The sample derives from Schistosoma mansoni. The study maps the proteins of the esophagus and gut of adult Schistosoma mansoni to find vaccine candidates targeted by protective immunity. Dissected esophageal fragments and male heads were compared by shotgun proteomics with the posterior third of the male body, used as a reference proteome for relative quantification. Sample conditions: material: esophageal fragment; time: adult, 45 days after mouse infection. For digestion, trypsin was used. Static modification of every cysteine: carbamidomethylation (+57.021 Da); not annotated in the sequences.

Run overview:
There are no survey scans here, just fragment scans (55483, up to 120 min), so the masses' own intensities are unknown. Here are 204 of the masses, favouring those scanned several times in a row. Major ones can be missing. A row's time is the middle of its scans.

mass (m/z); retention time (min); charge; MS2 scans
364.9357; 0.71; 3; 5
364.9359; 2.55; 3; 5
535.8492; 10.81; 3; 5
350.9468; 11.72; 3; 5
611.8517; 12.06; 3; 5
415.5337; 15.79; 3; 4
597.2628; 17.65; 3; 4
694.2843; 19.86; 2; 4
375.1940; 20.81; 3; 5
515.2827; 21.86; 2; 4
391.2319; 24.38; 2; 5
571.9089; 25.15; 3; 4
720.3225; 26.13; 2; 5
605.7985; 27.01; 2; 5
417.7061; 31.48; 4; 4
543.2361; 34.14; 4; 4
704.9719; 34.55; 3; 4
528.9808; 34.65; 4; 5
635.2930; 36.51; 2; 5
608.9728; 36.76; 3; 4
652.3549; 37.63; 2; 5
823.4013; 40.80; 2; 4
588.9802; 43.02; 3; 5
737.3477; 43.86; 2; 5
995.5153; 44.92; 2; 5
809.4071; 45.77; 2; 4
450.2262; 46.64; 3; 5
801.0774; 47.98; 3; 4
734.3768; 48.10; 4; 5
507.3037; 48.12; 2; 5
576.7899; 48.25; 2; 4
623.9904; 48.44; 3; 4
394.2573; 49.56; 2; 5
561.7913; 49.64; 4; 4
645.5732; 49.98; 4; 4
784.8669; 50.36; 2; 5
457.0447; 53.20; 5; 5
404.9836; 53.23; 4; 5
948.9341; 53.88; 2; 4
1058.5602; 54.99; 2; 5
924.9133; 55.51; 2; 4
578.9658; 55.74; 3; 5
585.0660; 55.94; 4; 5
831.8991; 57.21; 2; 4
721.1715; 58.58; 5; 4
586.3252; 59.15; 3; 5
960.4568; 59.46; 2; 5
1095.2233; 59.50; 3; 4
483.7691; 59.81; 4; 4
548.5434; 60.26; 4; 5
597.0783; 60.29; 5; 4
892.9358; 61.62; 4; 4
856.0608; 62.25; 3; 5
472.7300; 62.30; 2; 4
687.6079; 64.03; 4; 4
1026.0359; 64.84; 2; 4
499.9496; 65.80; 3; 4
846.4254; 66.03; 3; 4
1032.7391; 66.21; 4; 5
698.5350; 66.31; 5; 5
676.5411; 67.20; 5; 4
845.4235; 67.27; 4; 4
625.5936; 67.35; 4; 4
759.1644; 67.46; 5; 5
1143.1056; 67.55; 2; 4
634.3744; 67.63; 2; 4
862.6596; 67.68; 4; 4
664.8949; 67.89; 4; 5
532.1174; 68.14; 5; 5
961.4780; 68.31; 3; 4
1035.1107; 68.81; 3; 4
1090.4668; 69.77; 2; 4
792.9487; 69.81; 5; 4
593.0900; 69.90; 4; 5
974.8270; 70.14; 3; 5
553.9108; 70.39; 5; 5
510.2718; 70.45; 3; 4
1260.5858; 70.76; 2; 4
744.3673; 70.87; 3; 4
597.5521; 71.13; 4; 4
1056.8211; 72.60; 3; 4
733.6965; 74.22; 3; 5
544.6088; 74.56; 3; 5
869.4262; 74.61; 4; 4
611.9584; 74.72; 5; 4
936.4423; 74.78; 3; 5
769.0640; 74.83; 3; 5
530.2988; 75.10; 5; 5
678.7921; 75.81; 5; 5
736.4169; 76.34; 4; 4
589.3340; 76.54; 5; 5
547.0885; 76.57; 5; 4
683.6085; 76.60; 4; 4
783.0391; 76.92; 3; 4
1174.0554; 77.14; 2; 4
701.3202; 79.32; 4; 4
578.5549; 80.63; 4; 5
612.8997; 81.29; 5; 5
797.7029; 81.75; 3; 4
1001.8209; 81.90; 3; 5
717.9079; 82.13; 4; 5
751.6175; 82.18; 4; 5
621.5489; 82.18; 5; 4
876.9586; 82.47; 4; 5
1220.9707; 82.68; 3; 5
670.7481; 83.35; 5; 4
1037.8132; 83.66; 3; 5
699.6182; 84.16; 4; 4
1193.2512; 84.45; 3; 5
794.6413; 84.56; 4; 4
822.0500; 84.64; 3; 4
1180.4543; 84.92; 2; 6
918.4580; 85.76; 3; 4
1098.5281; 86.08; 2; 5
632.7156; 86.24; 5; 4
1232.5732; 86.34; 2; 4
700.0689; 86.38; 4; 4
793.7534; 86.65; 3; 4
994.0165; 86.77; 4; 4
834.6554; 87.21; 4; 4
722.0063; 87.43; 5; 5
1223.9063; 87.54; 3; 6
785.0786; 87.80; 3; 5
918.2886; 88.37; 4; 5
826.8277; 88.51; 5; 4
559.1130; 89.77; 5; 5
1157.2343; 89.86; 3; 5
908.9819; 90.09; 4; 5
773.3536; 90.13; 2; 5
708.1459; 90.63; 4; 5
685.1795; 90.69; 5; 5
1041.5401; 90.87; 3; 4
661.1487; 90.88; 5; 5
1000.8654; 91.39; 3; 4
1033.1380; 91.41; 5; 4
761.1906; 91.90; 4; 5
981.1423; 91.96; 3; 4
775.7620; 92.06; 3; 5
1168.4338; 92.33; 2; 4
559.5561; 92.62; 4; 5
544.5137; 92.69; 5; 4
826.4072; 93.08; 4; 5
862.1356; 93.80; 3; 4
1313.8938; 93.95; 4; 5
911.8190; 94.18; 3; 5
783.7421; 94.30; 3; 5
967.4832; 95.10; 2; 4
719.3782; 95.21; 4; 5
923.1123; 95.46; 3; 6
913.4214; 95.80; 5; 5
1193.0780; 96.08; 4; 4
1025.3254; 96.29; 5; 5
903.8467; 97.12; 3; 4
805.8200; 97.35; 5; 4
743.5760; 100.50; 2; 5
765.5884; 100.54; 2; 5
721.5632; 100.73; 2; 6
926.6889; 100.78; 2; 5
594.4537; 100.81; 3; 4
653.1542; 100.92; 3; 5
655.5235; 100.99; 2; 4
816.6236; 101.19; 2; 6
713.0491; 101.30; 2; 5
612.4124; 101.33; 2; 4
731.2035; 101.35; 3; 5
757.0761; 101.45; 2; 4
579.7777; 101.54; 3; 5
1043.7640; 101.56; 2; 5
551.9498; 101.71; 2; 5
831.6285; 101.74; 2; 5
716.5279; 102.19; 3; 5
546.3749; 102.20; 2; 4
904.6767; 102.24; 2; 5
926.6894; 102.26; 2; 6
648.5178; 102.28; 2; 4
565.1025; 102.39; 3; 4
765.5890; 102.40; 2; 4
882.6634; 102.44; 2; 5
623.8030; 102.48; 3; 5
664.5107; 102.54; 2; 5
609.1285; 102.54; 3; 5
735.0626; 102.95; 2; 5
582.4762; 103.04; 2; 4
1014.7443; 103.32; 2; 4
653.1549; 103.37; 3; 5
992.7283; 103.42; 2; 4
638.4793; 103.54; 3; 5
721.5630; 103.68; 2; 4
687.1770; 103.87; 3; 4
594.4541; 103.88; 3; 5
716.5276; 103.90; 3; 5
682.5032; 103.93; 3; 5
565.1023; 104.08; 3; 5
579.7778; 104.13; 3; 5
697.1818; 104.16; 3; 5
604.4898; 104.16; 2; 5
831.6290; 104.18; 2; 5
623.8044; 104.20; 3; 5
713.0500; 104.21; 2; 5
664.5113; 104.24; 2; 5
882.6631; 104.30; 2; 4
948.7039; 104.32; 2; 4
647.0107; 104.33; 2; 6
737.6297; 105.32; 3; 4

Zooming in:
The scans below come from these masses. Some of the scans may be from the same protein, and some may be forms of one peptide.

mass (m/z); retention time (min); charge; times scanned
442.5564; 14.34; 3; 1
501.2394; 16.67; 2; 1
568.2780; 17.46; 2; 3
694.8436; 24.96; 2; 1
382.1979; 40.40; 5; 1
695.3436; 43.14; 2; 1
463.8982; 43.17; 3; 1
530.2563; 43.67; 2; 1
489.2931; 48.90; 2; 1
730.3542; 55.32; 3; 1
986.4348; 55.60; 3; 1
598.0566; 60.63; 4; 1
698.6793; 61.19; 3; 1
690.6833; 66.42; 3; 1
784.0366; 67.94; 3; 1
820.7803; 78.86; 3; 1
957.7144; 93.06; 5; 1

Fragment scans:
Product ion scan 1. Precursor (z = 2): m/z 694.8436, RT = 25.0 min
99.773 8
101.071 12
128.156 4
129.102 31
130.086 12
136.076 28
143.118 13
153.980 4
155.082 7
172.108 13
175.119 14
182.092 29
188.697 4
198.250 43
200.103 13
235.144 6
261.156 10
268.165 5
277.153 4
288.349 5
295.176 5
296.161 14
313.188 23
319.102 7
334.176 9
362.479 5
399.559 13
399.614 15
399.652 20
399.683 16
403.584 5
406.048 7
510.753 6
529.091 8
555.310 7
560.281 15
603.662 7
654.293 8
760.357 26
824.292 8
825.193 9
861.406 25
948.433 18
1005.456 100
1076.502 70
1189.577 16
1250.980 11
Explained peaks: 175.119 [y1+ +R]; 560.281 [y5+]; 760.357 [y7+ +AE]; 861.406 [y8+ +T]; 948.433 [y9+ +S]; 1005.456 [y10+ +G]; 1076.502 [y11+ +A]; 1189.577 [y12+ +L]; 200.103 [b2+ +QA]; 313.188 [b3+ +L]; 182.092 [b2-H2O+]; 295.176 [b3-H2O+]; 296.161 [b3-NH3+]; 101.071 [a1+]; 172.108 [a2+]
Peptide candidates:
1) QALAGSTAENAAER (0.99)

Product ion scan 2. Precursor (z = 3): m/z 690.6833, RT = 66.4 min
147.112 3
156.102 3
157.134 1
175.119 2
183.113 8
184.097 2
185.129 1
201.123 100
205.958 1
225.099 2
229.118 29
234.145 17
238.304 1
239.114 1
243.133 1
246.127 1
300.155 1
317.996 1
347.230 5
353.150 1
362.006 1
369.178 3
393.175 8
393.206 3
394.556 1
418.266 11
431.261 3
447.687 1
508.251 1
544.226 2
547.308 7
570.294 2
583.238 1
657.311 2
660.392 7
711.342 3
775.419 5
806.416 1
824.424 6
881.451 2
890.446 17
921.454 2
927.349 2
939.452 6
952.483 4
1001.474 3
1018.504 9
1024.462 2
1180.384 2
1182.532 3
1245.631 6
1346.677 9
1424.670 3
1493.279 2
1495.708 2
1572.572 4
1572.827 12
Explained peaks: 147.112 [y1+ +K]; 234.145 [y2+ +S]; 347.230 [y3+ +L]; 418.266 [y4+ +A]; 547.308 [y5+ +E]; 660.392 [y6+ +L]; 775.419 [y7+ +D]; 890.446 [y8+ +D]; 1018.504 [y9+ +Q]; 1245.631 [y11+ +NL]; 1346.677 [y12+ +T]; 229.118 [b2+ +DL]; 300.155 [b3+ +A]; 939.452 [b9+]; 1001.474 [y9-NH3+]; 369.178 [b4-H2O+]; 201.123 [a2+]; 157.134 [int LA-CO]; 185.129 [int LA]; 225.099 [int SH]; 239.114 [int HT]; 243.133 [int LE]
Peptide candidates:
1) DLASLSHTNLQDDLEALSK (0.99)

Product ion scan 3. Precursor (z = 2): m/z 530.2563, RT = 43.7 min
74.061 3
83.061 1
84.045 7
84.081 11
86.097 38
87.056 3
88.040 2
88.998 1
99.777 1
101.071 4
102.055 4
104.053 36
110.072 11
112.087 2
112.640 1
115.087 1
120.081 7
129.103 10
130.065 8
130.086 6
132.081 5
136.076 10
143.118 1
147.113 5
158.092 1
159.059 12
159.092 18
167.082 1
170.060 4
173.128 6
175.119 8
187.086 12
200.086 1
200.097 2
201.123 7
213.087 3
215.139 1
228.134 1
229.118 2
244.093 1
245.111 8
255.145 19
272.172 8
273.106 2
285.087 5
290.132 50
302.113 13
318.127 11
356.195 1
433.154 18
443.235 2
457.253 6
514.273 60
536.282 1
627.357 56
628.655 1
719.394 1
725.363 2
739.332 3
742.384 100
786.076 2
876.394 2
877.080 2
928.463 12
Explained peaks: 175.119 [y1+ +R]; 272.172 [y2+ +P]; 457.253 [y4+ +GQ]; 514.273 [y5+ +G]; 627.357 [y6+ +I]; 742.384 [y7+ +D]; 928.463 [y8+ +W]; 318.127 [b2+ +MW]; 433.154 [b3+ +D]; 158.092 [y1-NH3+]; 255.145 [y2-NH3+]; 725.363 [y7-NH3+]; 290.132 [a2+]; 201.123 [int DI-CO]; 228.134 [int IGG]; 229.118 [int DI]; 302.113 [int WD]; 356.195 [int IGGQ]; 84.045 [imm(Q-NH3)]; 86.097 [imm(L/I)]; 88.040 [imm(D)]; 101.071 [imm(Q)]; 104.053 [imm(M)]; 112.087 [imm(R-NH3)]; 159.092 [imm(W)]
Peptide candidates:
1) MWDIGGQPR (0.99)

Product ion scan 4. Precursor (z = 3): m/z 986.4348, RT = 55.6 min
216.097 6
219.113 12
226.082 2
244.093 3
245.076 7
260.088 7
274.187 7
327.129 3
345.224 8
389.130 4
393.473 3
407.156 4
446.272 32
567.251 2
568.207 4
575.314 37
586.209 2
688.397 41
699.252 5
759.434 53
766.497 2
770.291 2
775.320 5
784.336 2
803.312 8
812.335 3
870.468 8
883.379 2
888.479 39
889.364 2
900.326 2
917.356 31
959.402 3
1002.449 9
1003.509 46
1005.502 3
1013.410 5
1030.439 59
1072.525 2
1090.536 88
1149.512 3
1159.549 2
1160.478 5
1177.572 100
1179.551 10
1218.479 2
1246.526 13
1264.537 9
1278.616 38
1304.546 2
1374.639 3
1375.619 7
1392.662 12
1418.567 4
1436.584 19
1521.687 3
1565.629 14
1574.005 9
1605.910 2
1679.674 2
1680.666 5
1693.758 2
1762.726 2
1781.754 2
Explained peaks: 274.187 [y2+ +VR]; 345.224 [y3+ +A]; 446.272 [y4+ +T]; 575.314 [y5+ +E]; 688.397 [y6+ +L]; 759.434 [y7+ +A]; 888.479 [y8+ +E]; 1003.509 [y9+ +D]; 1090.536 [y10+ +S]; 1177.572 [y11+ +S]; 1278.616 [y12+ +T]; 1392.662 [y13+ +N]; 1521.687 [y14+ +E]; 1693.758 [y16+ +GD]; 219.113 [b2+ +FA]; 803.312 [b7+]; 917.356 [b8+ +N]; 1030.439 [b9+ +I]; 1264.537 [b11+ +FS]; 1436.584 [b13+ +GD]; 1565.629 [b14+ +E]; 1679.674 [b15+ +N]; 870.468 [y8-H2O+]; 1072.525 [y10-H2O+]; 1159.549 [y11-H2O+]; 1374.639 [y13-H2O+]; 900.326 [b8-NH3+]; 1013.410 [b9-NH3+]; 1160.478 [b10-NH3+]; 1246.526 [b11-H2O+]; 1304.546 [b12-NH3+]; 1418.567 [b13-H2O+]; 1762.726 [b16-H2O+]; 775.320 [a7+]; 889.364 [a8+]; 1002.449 [a9+]; 216.097 [int NT]; 226.082 [int EN-H2O]; 244.093 [int EN]; 245.076 [int DE]; 260.088 [int SGD]; 389.130 [int SGDE]; 407.156 [int FSGD]
Peptide candidates:
1) FAMNSDHNIFSGDENTSSDEALETAVR (0.99)

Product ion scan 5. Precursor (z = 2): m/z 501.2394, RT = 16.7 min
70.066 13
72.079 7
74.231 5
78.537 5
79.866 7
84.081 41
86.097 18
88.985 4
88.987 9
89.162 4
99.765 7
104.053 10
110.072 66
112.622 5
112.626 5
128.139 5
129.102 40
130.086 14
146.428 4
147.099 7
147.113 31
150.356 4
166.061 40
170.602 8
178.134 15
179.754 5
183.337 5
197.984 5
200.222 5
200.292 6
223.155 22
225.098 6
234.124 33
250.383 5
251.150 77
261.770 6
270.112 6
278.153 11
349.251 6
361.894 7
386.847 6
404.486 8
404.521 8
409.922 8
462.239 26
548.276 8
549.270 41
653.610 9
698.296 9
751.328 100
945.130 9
Explained peaks: 147.113 [y1+ +K]; 278.153 [y2+ +M]; 462.239 [y4+ +PS]; 549.270 [y5+ +S]; 751.328 [y7+ +SD]; 251.150 [b2+ +LH]; 129.102 [y1-H2O+]; 130.086 [y1-NH3+]; 223.155 [a2+]; 225.098 [int HS]; 70.066 [imm(P)]; 84.081 [imm(K-NH3)]; 86.097 [imm(L/I)]; 104.053 [imm(M)]; 110.072 [imm(H)]
Peptide candidates:
1) LHSDSPSMK (0.99)

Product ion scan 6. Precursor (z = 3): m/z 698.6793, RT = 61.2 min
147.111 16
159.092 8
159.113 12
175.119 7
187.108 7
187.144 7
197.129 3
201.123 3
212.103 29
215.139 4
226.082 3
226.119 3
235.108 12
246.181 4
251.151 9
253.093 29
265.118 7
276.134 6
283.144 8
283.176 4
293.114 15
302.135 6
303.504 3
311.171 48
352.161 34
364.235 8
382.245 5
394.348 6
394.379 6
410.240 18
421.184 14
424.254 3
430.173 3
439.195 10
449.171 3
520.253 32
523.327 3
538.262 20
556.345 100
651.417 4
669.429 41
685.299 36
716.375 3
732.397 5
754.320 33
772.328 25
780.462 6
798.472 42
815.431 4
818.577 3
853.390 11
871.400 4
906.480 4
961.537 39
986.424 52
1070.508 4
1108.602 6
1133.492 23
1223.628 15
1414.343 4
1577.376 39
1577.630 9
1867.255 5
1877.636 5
Explained peaks: 147.111 [y1+ +K]; 246.181 [y2+ +V]; 556.345 [y5+ +PNV]; 669.429 [y6+ +L]; 798.472 [y7+ +E]; 961.537 [y8+ +Y]; 1108.602 [y9+ +F]; 1223.628 [y10+ +D]; 253.093 [b2+ +DH]; 352.161 [b3+ +V]; 439.195 [b4+ +S]; 538.262 [b5+ +V]; 685.299 [b6+ +M(ox)]; 772.328 [b7+ +S]; 871.400 [b8+ +V]; 986.424 [b9+ +D]; 1133.492 [b10+ +F]; 780.462 [y7-H2O+]; 421.184 [b4-H2O+]; 520.253 [b5-H2O+]; 754.320 [b7-H2O+]; 853.390 [b8-H2O+]; 159.113 [int VS-CO]; 187.108 [int VS]; 212.103 [int PN]; 265.118 [int YE-CO]; 293.114 [int YE]; 302.135 [int SVD]; 311.171 [int PNV]; 410.240 [int PNVV]; 424.254 [int LPNV]; 449.171 [int M(ox)SVD]
Peptide candidates:
1) DHVSVM(ox)SVDFYELPNVVK (0.99)

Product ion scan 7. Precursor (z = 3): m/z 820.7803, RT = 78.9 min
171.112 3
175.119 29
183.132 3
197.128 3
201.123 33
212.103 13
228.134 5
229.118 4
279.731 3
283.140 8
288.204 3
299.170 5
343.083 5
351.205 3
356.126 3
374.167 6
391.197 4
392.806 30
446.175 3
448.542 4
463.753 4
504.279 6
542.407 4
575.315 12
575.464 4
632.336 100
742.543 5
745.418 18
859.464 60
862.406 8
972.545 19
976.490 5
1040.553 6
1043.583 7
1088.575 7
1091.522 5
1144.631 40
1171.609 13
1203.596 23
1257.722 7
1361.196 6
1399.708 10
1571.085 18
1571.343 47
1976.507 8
Explained peaks: 175.119 [y1+ +R]; 391.197 [y3+ +TD]; 504.279 [y4+ +I]; 575.315 [y5+ +A]; 632.336 [y6+ +G]; 745.418 [y7+ +L]; 859.464 [y8+ +N]; 972.545 [y9+ +L]; 1043.583 [y10+ +A]; 1144.631 [y11+ +T]; 1257.722 [y12+ +I]; 229.118 [b2+ +DL]; 1203.596 [b11+]; 374.167 [y3-NH3+]; 1399.708 [b13-H2O+]; 201.123 [a2+]; 171.112 [int LG]; 212.103 [int PN]; 228.134 [int LN]; 283.140 [int PNA]; 299.170 [int NAL]
Peptide candidates:
1) DLPNALAEHELITALNLGAITDR (0.90)

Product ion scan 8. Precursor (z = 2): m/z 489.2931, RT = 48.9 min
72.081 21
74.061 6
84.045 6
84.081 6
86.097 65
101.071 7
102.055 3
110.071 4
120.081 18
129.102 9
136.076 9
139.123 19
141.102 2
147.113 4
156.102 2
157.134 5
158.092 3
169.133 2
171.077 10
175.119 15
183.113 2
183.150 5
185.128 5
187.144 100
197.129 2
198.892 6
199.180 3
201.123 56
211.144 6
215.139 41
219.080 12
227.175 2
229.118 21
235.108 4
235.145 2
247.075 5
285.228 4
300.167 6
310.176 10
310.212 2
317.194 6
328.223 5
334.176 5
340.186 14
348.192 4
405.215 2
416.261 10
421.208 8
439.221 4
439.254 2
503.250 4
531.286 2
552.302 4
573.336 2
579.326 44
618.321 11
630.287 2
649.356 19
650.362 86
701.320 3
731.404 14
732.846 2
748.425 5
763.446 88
Explained peaks: 175.119 [y1+ +R]; 317.194 [y3+ +AA]; 416.261 [y4+ +V]; 579.326 [y5+ +Y]; 650.362 [y6+ +A]; 763.446 [y7+ +L]; 215.139 [b2+ +TL]; 328.223 [b3+ +L]; 158.092 [y1-NH3+]; 300.167 [y3-NH3+]; 197.129 [b2-H2O+]; 310.212 [b3-H2O+]; 74.061 [a1+]; 187.144 [a2+]; 157.134 [int LA-CO]; 185.128 [int LA]; 199.180 [int LL-CO]; 227.175 [int LL]; 235.108 [int AY]; 334.176 [int AYV]; 348.192 [int LAY]; 405.215 [int AYVA]; 72.081 [imm(V)]; 86.097 [imm(L/I)]; 136.076 [imm(Y)]
Peptide candidates:
1) TLLAYVAAR (0.99)
Likely also present: DIVPLEYK/2 at m/z 488.77, with 147.113 [y1+]; 229.118 [b2+]; 310.176 [y2+]; 439.221 [y3+]; 552.302 [y4+]; 649.356 [y5+]; 748.425 [y6+]

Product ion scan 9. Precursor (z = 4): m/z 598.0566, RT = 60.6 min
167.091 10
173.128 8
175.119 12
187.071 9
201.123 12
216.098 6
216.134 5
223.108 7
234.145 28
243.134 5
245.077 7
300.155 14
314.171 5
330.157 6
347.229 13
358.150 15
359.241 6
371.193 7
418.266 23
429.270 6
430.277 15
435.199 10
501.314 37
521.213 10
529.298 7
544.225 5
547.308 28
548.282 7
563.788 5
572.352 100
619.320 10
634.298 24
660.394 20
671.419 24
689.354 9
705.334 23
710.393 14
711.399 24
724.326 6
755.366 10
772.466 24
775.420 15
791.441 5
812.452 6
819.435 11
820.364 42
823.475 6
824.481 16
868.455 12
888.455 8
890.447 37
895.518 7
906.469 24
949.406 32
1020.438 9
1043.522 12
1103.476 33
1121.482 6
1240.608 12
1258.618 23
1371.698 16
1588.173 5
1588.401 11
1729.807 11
Against scan 2, this peptide measures about 319.17 Da heavier. The peaks in common include that scan's y2+, y3+, y4+, y5+, y6+, y7+ and y8+. Shifted by that mass: scan 2's b2+ to 548.282 (b4+ here), b3+ to 619.320 (b5+ here), b9+ to 1258.618 (b11+ here).
Explained peaks: 234.145 [y2+ +SK]; 347.229 [y3+ +L]; 418.266 [y4+ +A]; 547.308 [y5+ +E]; 660.394 [y6+ +L]; 775.420 [y7+ +D]; 890.447 [y8+ +D]; 435.199 [b3+ +YRD]; 548.282 [b4+ +L]; 619.320 [b5+ +A]; 819.435 [b7+ +SL]; 906.469 [b8+ +S]; 1043.522 [b9+ +H]; 1258.618 [b11+ +TN]; 1371.698 [b12+ +L]; 1729.807 [b15+ +QDD]; 216.134 [y2-H2O+]; 201.123 [y4-NH3++]; 529.298 [y5-H2O+]; 888.455 [b8-H2O+]; 563.788 [b10-H2O++]; 1240.608 [b11-H2O+]; 791.441 [a7+]; 300.155 [int DLA]; 314.171 [int LEA]
Peptide candidates:
1) YRDLASLSHTNLQDDLEALSK (0.99)

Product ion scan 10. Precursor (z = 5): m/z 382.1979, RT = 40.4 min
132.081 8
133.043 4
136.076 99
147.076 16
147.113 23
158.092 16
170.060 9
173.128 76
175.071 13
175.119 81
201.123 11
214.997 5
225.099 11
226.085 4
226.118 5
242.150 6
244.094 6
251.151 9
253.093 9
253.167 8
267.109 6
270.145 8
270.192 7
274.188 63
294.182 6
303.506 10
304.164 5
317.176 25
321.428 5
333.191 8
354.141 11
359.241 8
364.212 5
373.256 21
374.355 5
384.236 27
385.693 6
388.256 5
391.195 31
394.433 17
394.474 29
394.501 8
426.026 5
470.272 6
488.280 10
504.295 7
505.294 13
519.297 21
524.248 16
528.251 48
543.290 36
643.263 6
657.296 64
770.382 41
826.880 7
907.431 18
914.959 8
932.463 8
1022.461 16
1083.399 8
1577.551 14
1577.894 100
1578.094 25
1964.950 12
Explained peaks: 175.119 [y1+ +R]; 304.164 [y2+ +E]; 391.195 [y3+ +S]; 528.251 [y4+ +H]; 657.296 [y5+ +E]; 770.382 [y6+ +L]; 385.693 [y6++]; 907.431 [y7+ +H]; 1022.461 [y8+ +D]; 201.123 [b2+ +IS]; 158.092 [y1-NH3+]; 270.145 [b3-H2O+]; 173.128 [a2+]; 354.141 [int EHS]
Peptide candidates:
1) ISSLQDKLDHLEHSER (0.99)

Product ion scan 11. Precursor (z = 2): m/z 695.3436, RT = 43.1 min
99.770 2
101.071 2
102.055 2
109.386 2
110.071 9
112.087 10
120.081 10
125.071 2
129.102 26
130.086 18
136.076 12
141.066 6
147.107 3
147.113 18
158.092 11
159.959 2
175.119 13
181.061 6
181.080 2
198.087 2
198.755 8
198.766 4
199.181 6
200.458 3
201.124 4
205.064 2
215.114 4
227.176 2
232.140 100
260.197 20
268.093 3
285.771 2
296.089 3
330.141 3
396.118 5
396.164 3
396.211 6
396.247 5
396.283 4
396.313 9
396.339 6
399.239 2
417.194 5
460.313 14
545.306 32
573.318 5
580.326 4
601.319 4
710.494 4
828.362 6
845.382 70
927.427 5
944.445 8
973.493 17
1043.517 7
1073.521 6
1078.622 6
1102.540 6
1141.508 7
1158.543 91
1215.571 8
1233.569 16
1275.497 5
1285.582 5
Explained peaks: 175.119 [y1+ +R]; 232.140 [y2+ +G]; 545.306 [y5+ +VVD]; 973.493 [y9+]; 1102.540 [y10+ +E]; 1233.569 [y11+ +M]; 417.194 [b3+ +RME]; 601.319 [b5+ +AI]; 845.382 [b7+ +ED]; 944.445 [b8+ +V]; 1043.517 [b9+ +V]; 1158.543 [b10+ +D]; 1215.571 [b11+ +G]; 158.092 [y1-NH3+]; 215.114 [y2-NH3+]; 330.141 [y3-NH3+]; 828.362 [b7-NH3+]; 927.427 [b8-NH3+]; 1141.508 [b10-NH3+]; 573.318 [a5+]; 102.055 [imm(E)]; 112.087 [imm(R-NH3)]
Peptide candidates:
1) RMEAIEDVVDGR (0.99)

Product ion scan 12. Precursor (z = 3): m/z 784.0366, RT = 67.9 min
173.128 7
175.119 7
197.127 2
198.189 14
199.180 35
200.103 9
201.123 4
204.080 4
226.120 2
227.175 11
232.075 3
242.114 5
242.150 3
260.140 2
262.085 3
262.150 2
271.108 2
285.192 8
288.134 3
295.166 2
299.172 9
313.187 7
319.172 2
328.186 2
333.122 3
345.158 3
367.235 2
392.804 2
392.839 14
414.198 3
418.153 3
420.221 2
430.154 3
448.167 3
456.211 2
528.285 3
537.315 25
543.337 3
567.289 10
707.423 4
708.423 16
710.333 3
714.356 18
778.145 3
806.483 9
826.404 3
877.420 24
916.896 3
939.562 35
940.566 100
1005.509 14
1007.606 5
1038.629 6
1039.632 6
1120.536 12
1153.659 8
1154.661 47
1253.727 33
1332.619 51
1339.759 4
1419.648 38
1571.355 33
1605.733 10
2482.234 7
Explained peaks: 175.119 [y1+ +R]; 262.150 [y2+ +S]; 319.172 [y3+ +G]; 420.221 [y4+ +T]; 567.289 [y5+ +F]; 714.356 [y6+ +F]; 877.420 [y7+ +Y]; 1005.509 [y8+ +K]; 1120.536 [y9+ +D]; 1332.619 [y11+ +PD]; 1419.648 [y12+ +S]; 710.333 [y12++]; 1605.733 [y13+ +W]; 227.175 [b2+ +II]; 199.180 [a2+]; 333.122 [int TCA]; 345.158 [int AWS]; 418.153 [int CAW]; 430.154 [int WTC-H2O]; 448.167 [int WTC]; 456.211 [int PDDK]
Peptide candidates:
1) IIWTCAWSPDDKYFFTGSR (0.99)
Likely also present: AGAIVDVPVGVELLGR/2 at m/z 782.96, with 200.103 [b3+]; 313.187 [b4+]; 939.562 [y9+]; 1038.629 [y10+]; 1153.659 [y11+]

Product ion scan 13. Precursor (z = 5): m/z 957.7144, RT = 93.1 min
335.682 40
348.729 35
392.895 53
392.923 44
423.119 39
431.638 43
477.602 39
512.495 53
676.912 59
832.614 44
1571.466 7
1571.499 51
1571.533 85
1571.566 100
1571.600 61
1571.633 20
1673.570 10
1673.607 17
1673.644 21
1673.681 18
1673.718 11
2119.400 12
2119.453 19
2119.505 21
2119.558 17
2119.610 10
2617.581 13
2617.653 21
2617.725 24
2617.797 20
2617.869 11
Explained peaks: -
Peptide candidates: none found

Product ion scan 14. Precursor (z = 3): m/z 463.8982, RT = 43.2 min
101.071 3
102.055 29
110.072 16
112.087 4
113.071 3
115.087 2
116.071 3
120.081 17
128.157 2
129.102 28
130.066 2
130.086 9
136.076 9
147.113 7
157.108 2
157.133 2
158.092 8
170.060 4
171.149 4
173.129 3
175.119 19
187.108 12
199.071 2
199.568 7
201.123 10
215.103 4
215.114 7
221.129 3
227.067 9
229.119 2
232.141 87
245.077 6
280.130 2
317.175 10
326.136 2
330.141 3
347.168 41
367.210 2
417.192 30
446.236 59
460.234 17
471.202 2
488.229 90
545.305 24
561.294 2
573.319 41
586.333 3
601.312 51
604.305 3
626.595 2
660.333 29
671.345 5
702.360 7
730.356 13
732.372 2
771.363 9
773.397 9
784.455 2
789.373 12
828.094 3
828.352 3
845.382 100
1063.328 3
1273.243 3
The same neutral mass as scan 11, in a different charge state and at about the same time. The peaks in common include that scan's b3+, b5+, b7+, y1+, y2+ and y5+.
Explained peaks: 175.119 [y1+ +R]; 232.141 [y2+ +G]; 347.168 [y3+ +D]; 446.236 [y4+ +V]; 545.305 [y5+ +V]; 660.333 [y6+ +D]; 789.373 [y7+ +E]; 417.192 [b3+ +RME]; 488.229 [b4+ +A]; 601.312 [b5+ +I]; 730.356 [b6+ +E]; 845.382 [b7+ +D]; 157.108 [y1-H2O+]; 158.092 [y1-NH3+]; 215.114 [y2-NH3+]; 330.141 [y3-NH3+]; 771.363 [y7-H2O+]; 471.202 [b4-NH3+]; 828.352 [b7-NH3+]; 460.234 [a4+]; 573.319 [a5+]; 702.360 [a6+]; 187.108 [int DV-CO]; 215.103 [int DV]; 227.067 [int ED-H2O]; 245.077 [int ED]; 102.055 [imm(E)]; 112.087 [imm(R-NH3)]
Peptide candidates:
1) RMEAIEDVVDGR (0.99)

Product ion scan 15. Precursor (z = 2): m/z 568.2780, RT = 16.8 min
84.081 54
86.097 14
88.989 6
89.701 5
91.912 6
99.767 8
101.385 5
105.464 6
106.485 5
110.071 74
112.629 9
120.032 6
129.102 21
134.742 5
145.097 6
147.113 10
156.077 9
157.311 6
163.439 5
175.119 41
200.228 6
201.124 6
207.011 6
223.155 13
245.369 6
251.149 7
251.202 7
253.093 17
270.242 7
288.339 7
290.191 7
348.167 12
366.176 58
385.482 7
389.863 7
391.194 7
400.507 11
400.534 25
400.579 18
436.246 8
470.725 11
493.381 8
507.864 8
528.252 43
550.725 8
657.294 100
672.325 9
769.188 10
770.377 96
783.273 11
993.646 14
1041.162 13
Compared with scan 10, the neutral mass is about 771.41 Da lighter. Recurring here: scan 10's y1+, y3+, y4+, y5+ and y6+.
Explained peaks: 175.119 [y1+ +R]; 391.194 [y3+ +SE]; 528.252 [y4+ +H]; 657.294 [y5+ +E]; 770.377 [y6+ +L]; 366.176 [b3+ +LDH]; 348.167 [b3-H2O+]; 201.124 [a2+]; 223.155 [int HL-CO]; 251.149 [int HL]; 253.093 [int DH]; 86.097 [imm(L/I)]; 110.071 [imm(H)]
Peptide candidates:
1) LDHLEHSER (0.99)

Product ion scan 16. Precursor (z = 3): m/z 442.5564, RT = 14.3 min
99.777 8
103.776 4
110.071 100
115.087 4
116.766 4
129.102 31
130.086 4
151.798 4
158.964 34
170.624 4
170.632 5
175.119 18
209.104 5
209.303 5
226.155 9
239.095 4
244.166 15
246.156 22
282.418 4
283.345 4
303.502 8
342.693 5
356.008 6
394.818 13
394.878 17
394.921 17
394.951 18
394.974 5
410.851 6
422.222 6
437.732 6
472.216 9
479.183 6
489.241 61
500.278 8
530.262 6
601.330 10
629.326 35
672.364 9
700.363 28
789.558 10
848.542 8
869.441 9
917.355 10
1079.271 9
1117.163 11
Explained peaks: 175.119 [y1+ +R]; 246.156 [y2+ +A]; 489.241 [y4+ +NE]; 500.278 [b4+]; 629.326 [b5+ +E]; 700.363 [b6+ +A]; 472.216 [y4-NH3+]; 601.330 [a5+]; 672.364 [a6+]; 209.104 [int AH]; 110.071 [imm(H)]
Peptide candidates:
1) LRETEAHNEAR (0.99)

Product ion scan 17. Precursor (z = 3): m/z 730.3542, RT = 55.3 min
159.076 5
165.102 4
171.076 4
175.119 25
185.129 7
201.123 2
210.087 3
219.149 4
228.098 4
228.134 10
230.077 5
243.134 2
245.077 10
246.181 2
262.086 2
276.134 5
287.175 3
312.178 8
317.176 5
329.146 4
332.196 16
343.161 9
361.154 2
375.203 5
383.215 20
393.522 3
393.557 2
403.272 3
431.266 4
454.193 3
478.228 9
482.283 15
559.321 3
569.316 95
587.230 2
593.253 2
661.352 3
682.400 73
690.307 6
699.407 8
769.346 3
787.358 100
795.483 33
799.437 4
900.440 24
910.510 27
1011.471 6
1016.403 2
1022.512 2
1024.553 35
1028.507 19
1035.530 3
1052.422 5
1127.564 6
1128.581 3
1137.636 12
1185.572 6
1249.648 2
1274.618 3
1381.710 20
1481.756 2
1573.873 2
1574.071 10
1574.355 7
Explained peaks: 175.119 [y1+ +R]; 312.178 [y2+ +H]; 383.215 [y3+ +A]; 482.283 [y4+ +V]; 569.316 [y5+ +S]; 682.400 [y6+ +I]; 795.483 [y7+ +L]; 910.510 [y8+ +D]; 1024.553 [y9+ +N]; 1137.636 [y10+ +L]; 1381.710 [y12+ +DE]; 159.076 [b2+ +GT]; 1052.422 [b10+]; 1249.648 [y11-NH3+]; 228.098 [b3-H2O+]; 329.146 [b4-H2O+]; 201.123 [int IS]; 228.134 [int LN]; 230.077 [int ND]; 243.134 [int EL]; 245.077 [int DE]; 262.086 [int M(ox)N]; 343.161 [int LND]; 361.154 [int M(ox)NV]
Peptide candidates:
1) GTSTTM(ox)NVDELNDLISVAHR (0.99)

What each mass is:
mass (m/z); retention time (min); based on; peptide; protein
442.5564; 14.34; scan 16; LRETEAHNEAR; Smp_127450 (A0A3Q0KL86)
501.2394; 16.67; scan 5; LHSDSPSMK; MICOS complex subunit MIC60 (A0A3Q0KGG3)
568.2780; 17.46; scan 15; LDHLEHSER; MICOS complex subunit MIC60 (A0A3Q0KGG3)
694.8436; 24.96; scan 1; QALAGSTAENAAER; Smp_127450 (A0A3Q0KL86)
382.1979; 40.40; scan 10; ISSLQDKLDHLEHSER; MICOS complex subunit MIC60 (A0A3Q0KGG3)
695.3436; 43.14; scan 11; RMEAIEDVVDGR; MICOS complex subunit MIC60 (A0A3Q0KGG3)
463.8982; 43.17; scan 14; RMEAIEDVVDGR; MICOS complex subunit MIC60 (A0A3Q0KGG3)
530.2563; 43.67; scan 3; MWDIGGQPR; ADP-ribosylation factor-like 10, arl10 (G4VC98)
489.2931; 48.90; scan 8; TLLAYVAAR; MICOS complex subunit MIC60 (A0A3Q0KGG3)
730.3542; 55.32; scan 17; GTSTTM(ox)NVDELNDLISVAHR; MICOS complex subunit MIC60 (A0A3Q0KGG3)
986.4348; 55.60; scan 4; FAMNSDHNIFSGDENTSSDEALETAVR; MICOS complex subunit MIC60 (A0A3Q0KGG3)
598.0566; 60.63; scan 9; YRDLASLSHTNLQDDLEALSK; MICOS complex subunit MIC60 (A0A3Q0KGG3)
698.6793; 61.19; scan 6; DHVSVM(ox)SVDFYELPNVVK; MICOS complex subunit MIC60 (A0A3Q0KGG3)
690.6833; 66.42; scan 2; DLASLSHTNLQDDLEALSK; MICOS complex subunit MIC60 (A0A3Q0KGG3)
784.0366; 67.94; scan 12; IIWTCAWSPDDKYFFTGSR; Elongator complex protein 2 (A0A3Q0KFS0)
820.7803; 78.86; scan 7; DLPNALAEHELITALNLGAITDR; ADP-ribosylation factor-like 10, arl10 (G4VC98)
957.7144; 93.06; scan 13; unknown; -

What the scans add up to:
- Scans 1 and 16: 2 peptides of Smp_127450 (A0A3Q0KL86). These scans cover residues 1045-1058 and 1065-1075 of its 1322 residues.
- Scans 2, 4, 5, 6, 8, 9, 10, 11, 14, 15 and 17: 10 peptides of MICOS complex subunit MIC60 (A0A3Q0KGG3). These scans cover residues 168-185, 312-332, 342-361, 363-378, 481-492, 516-524, 671-697 and 729-737 of its 746 residues.
- Scans 3 and 7: 2 peptides of ADP-ribosylation factor-like 10, arl10 (G4VC98). These scans cover residues 69-77 and 133-155 of its 185 residues.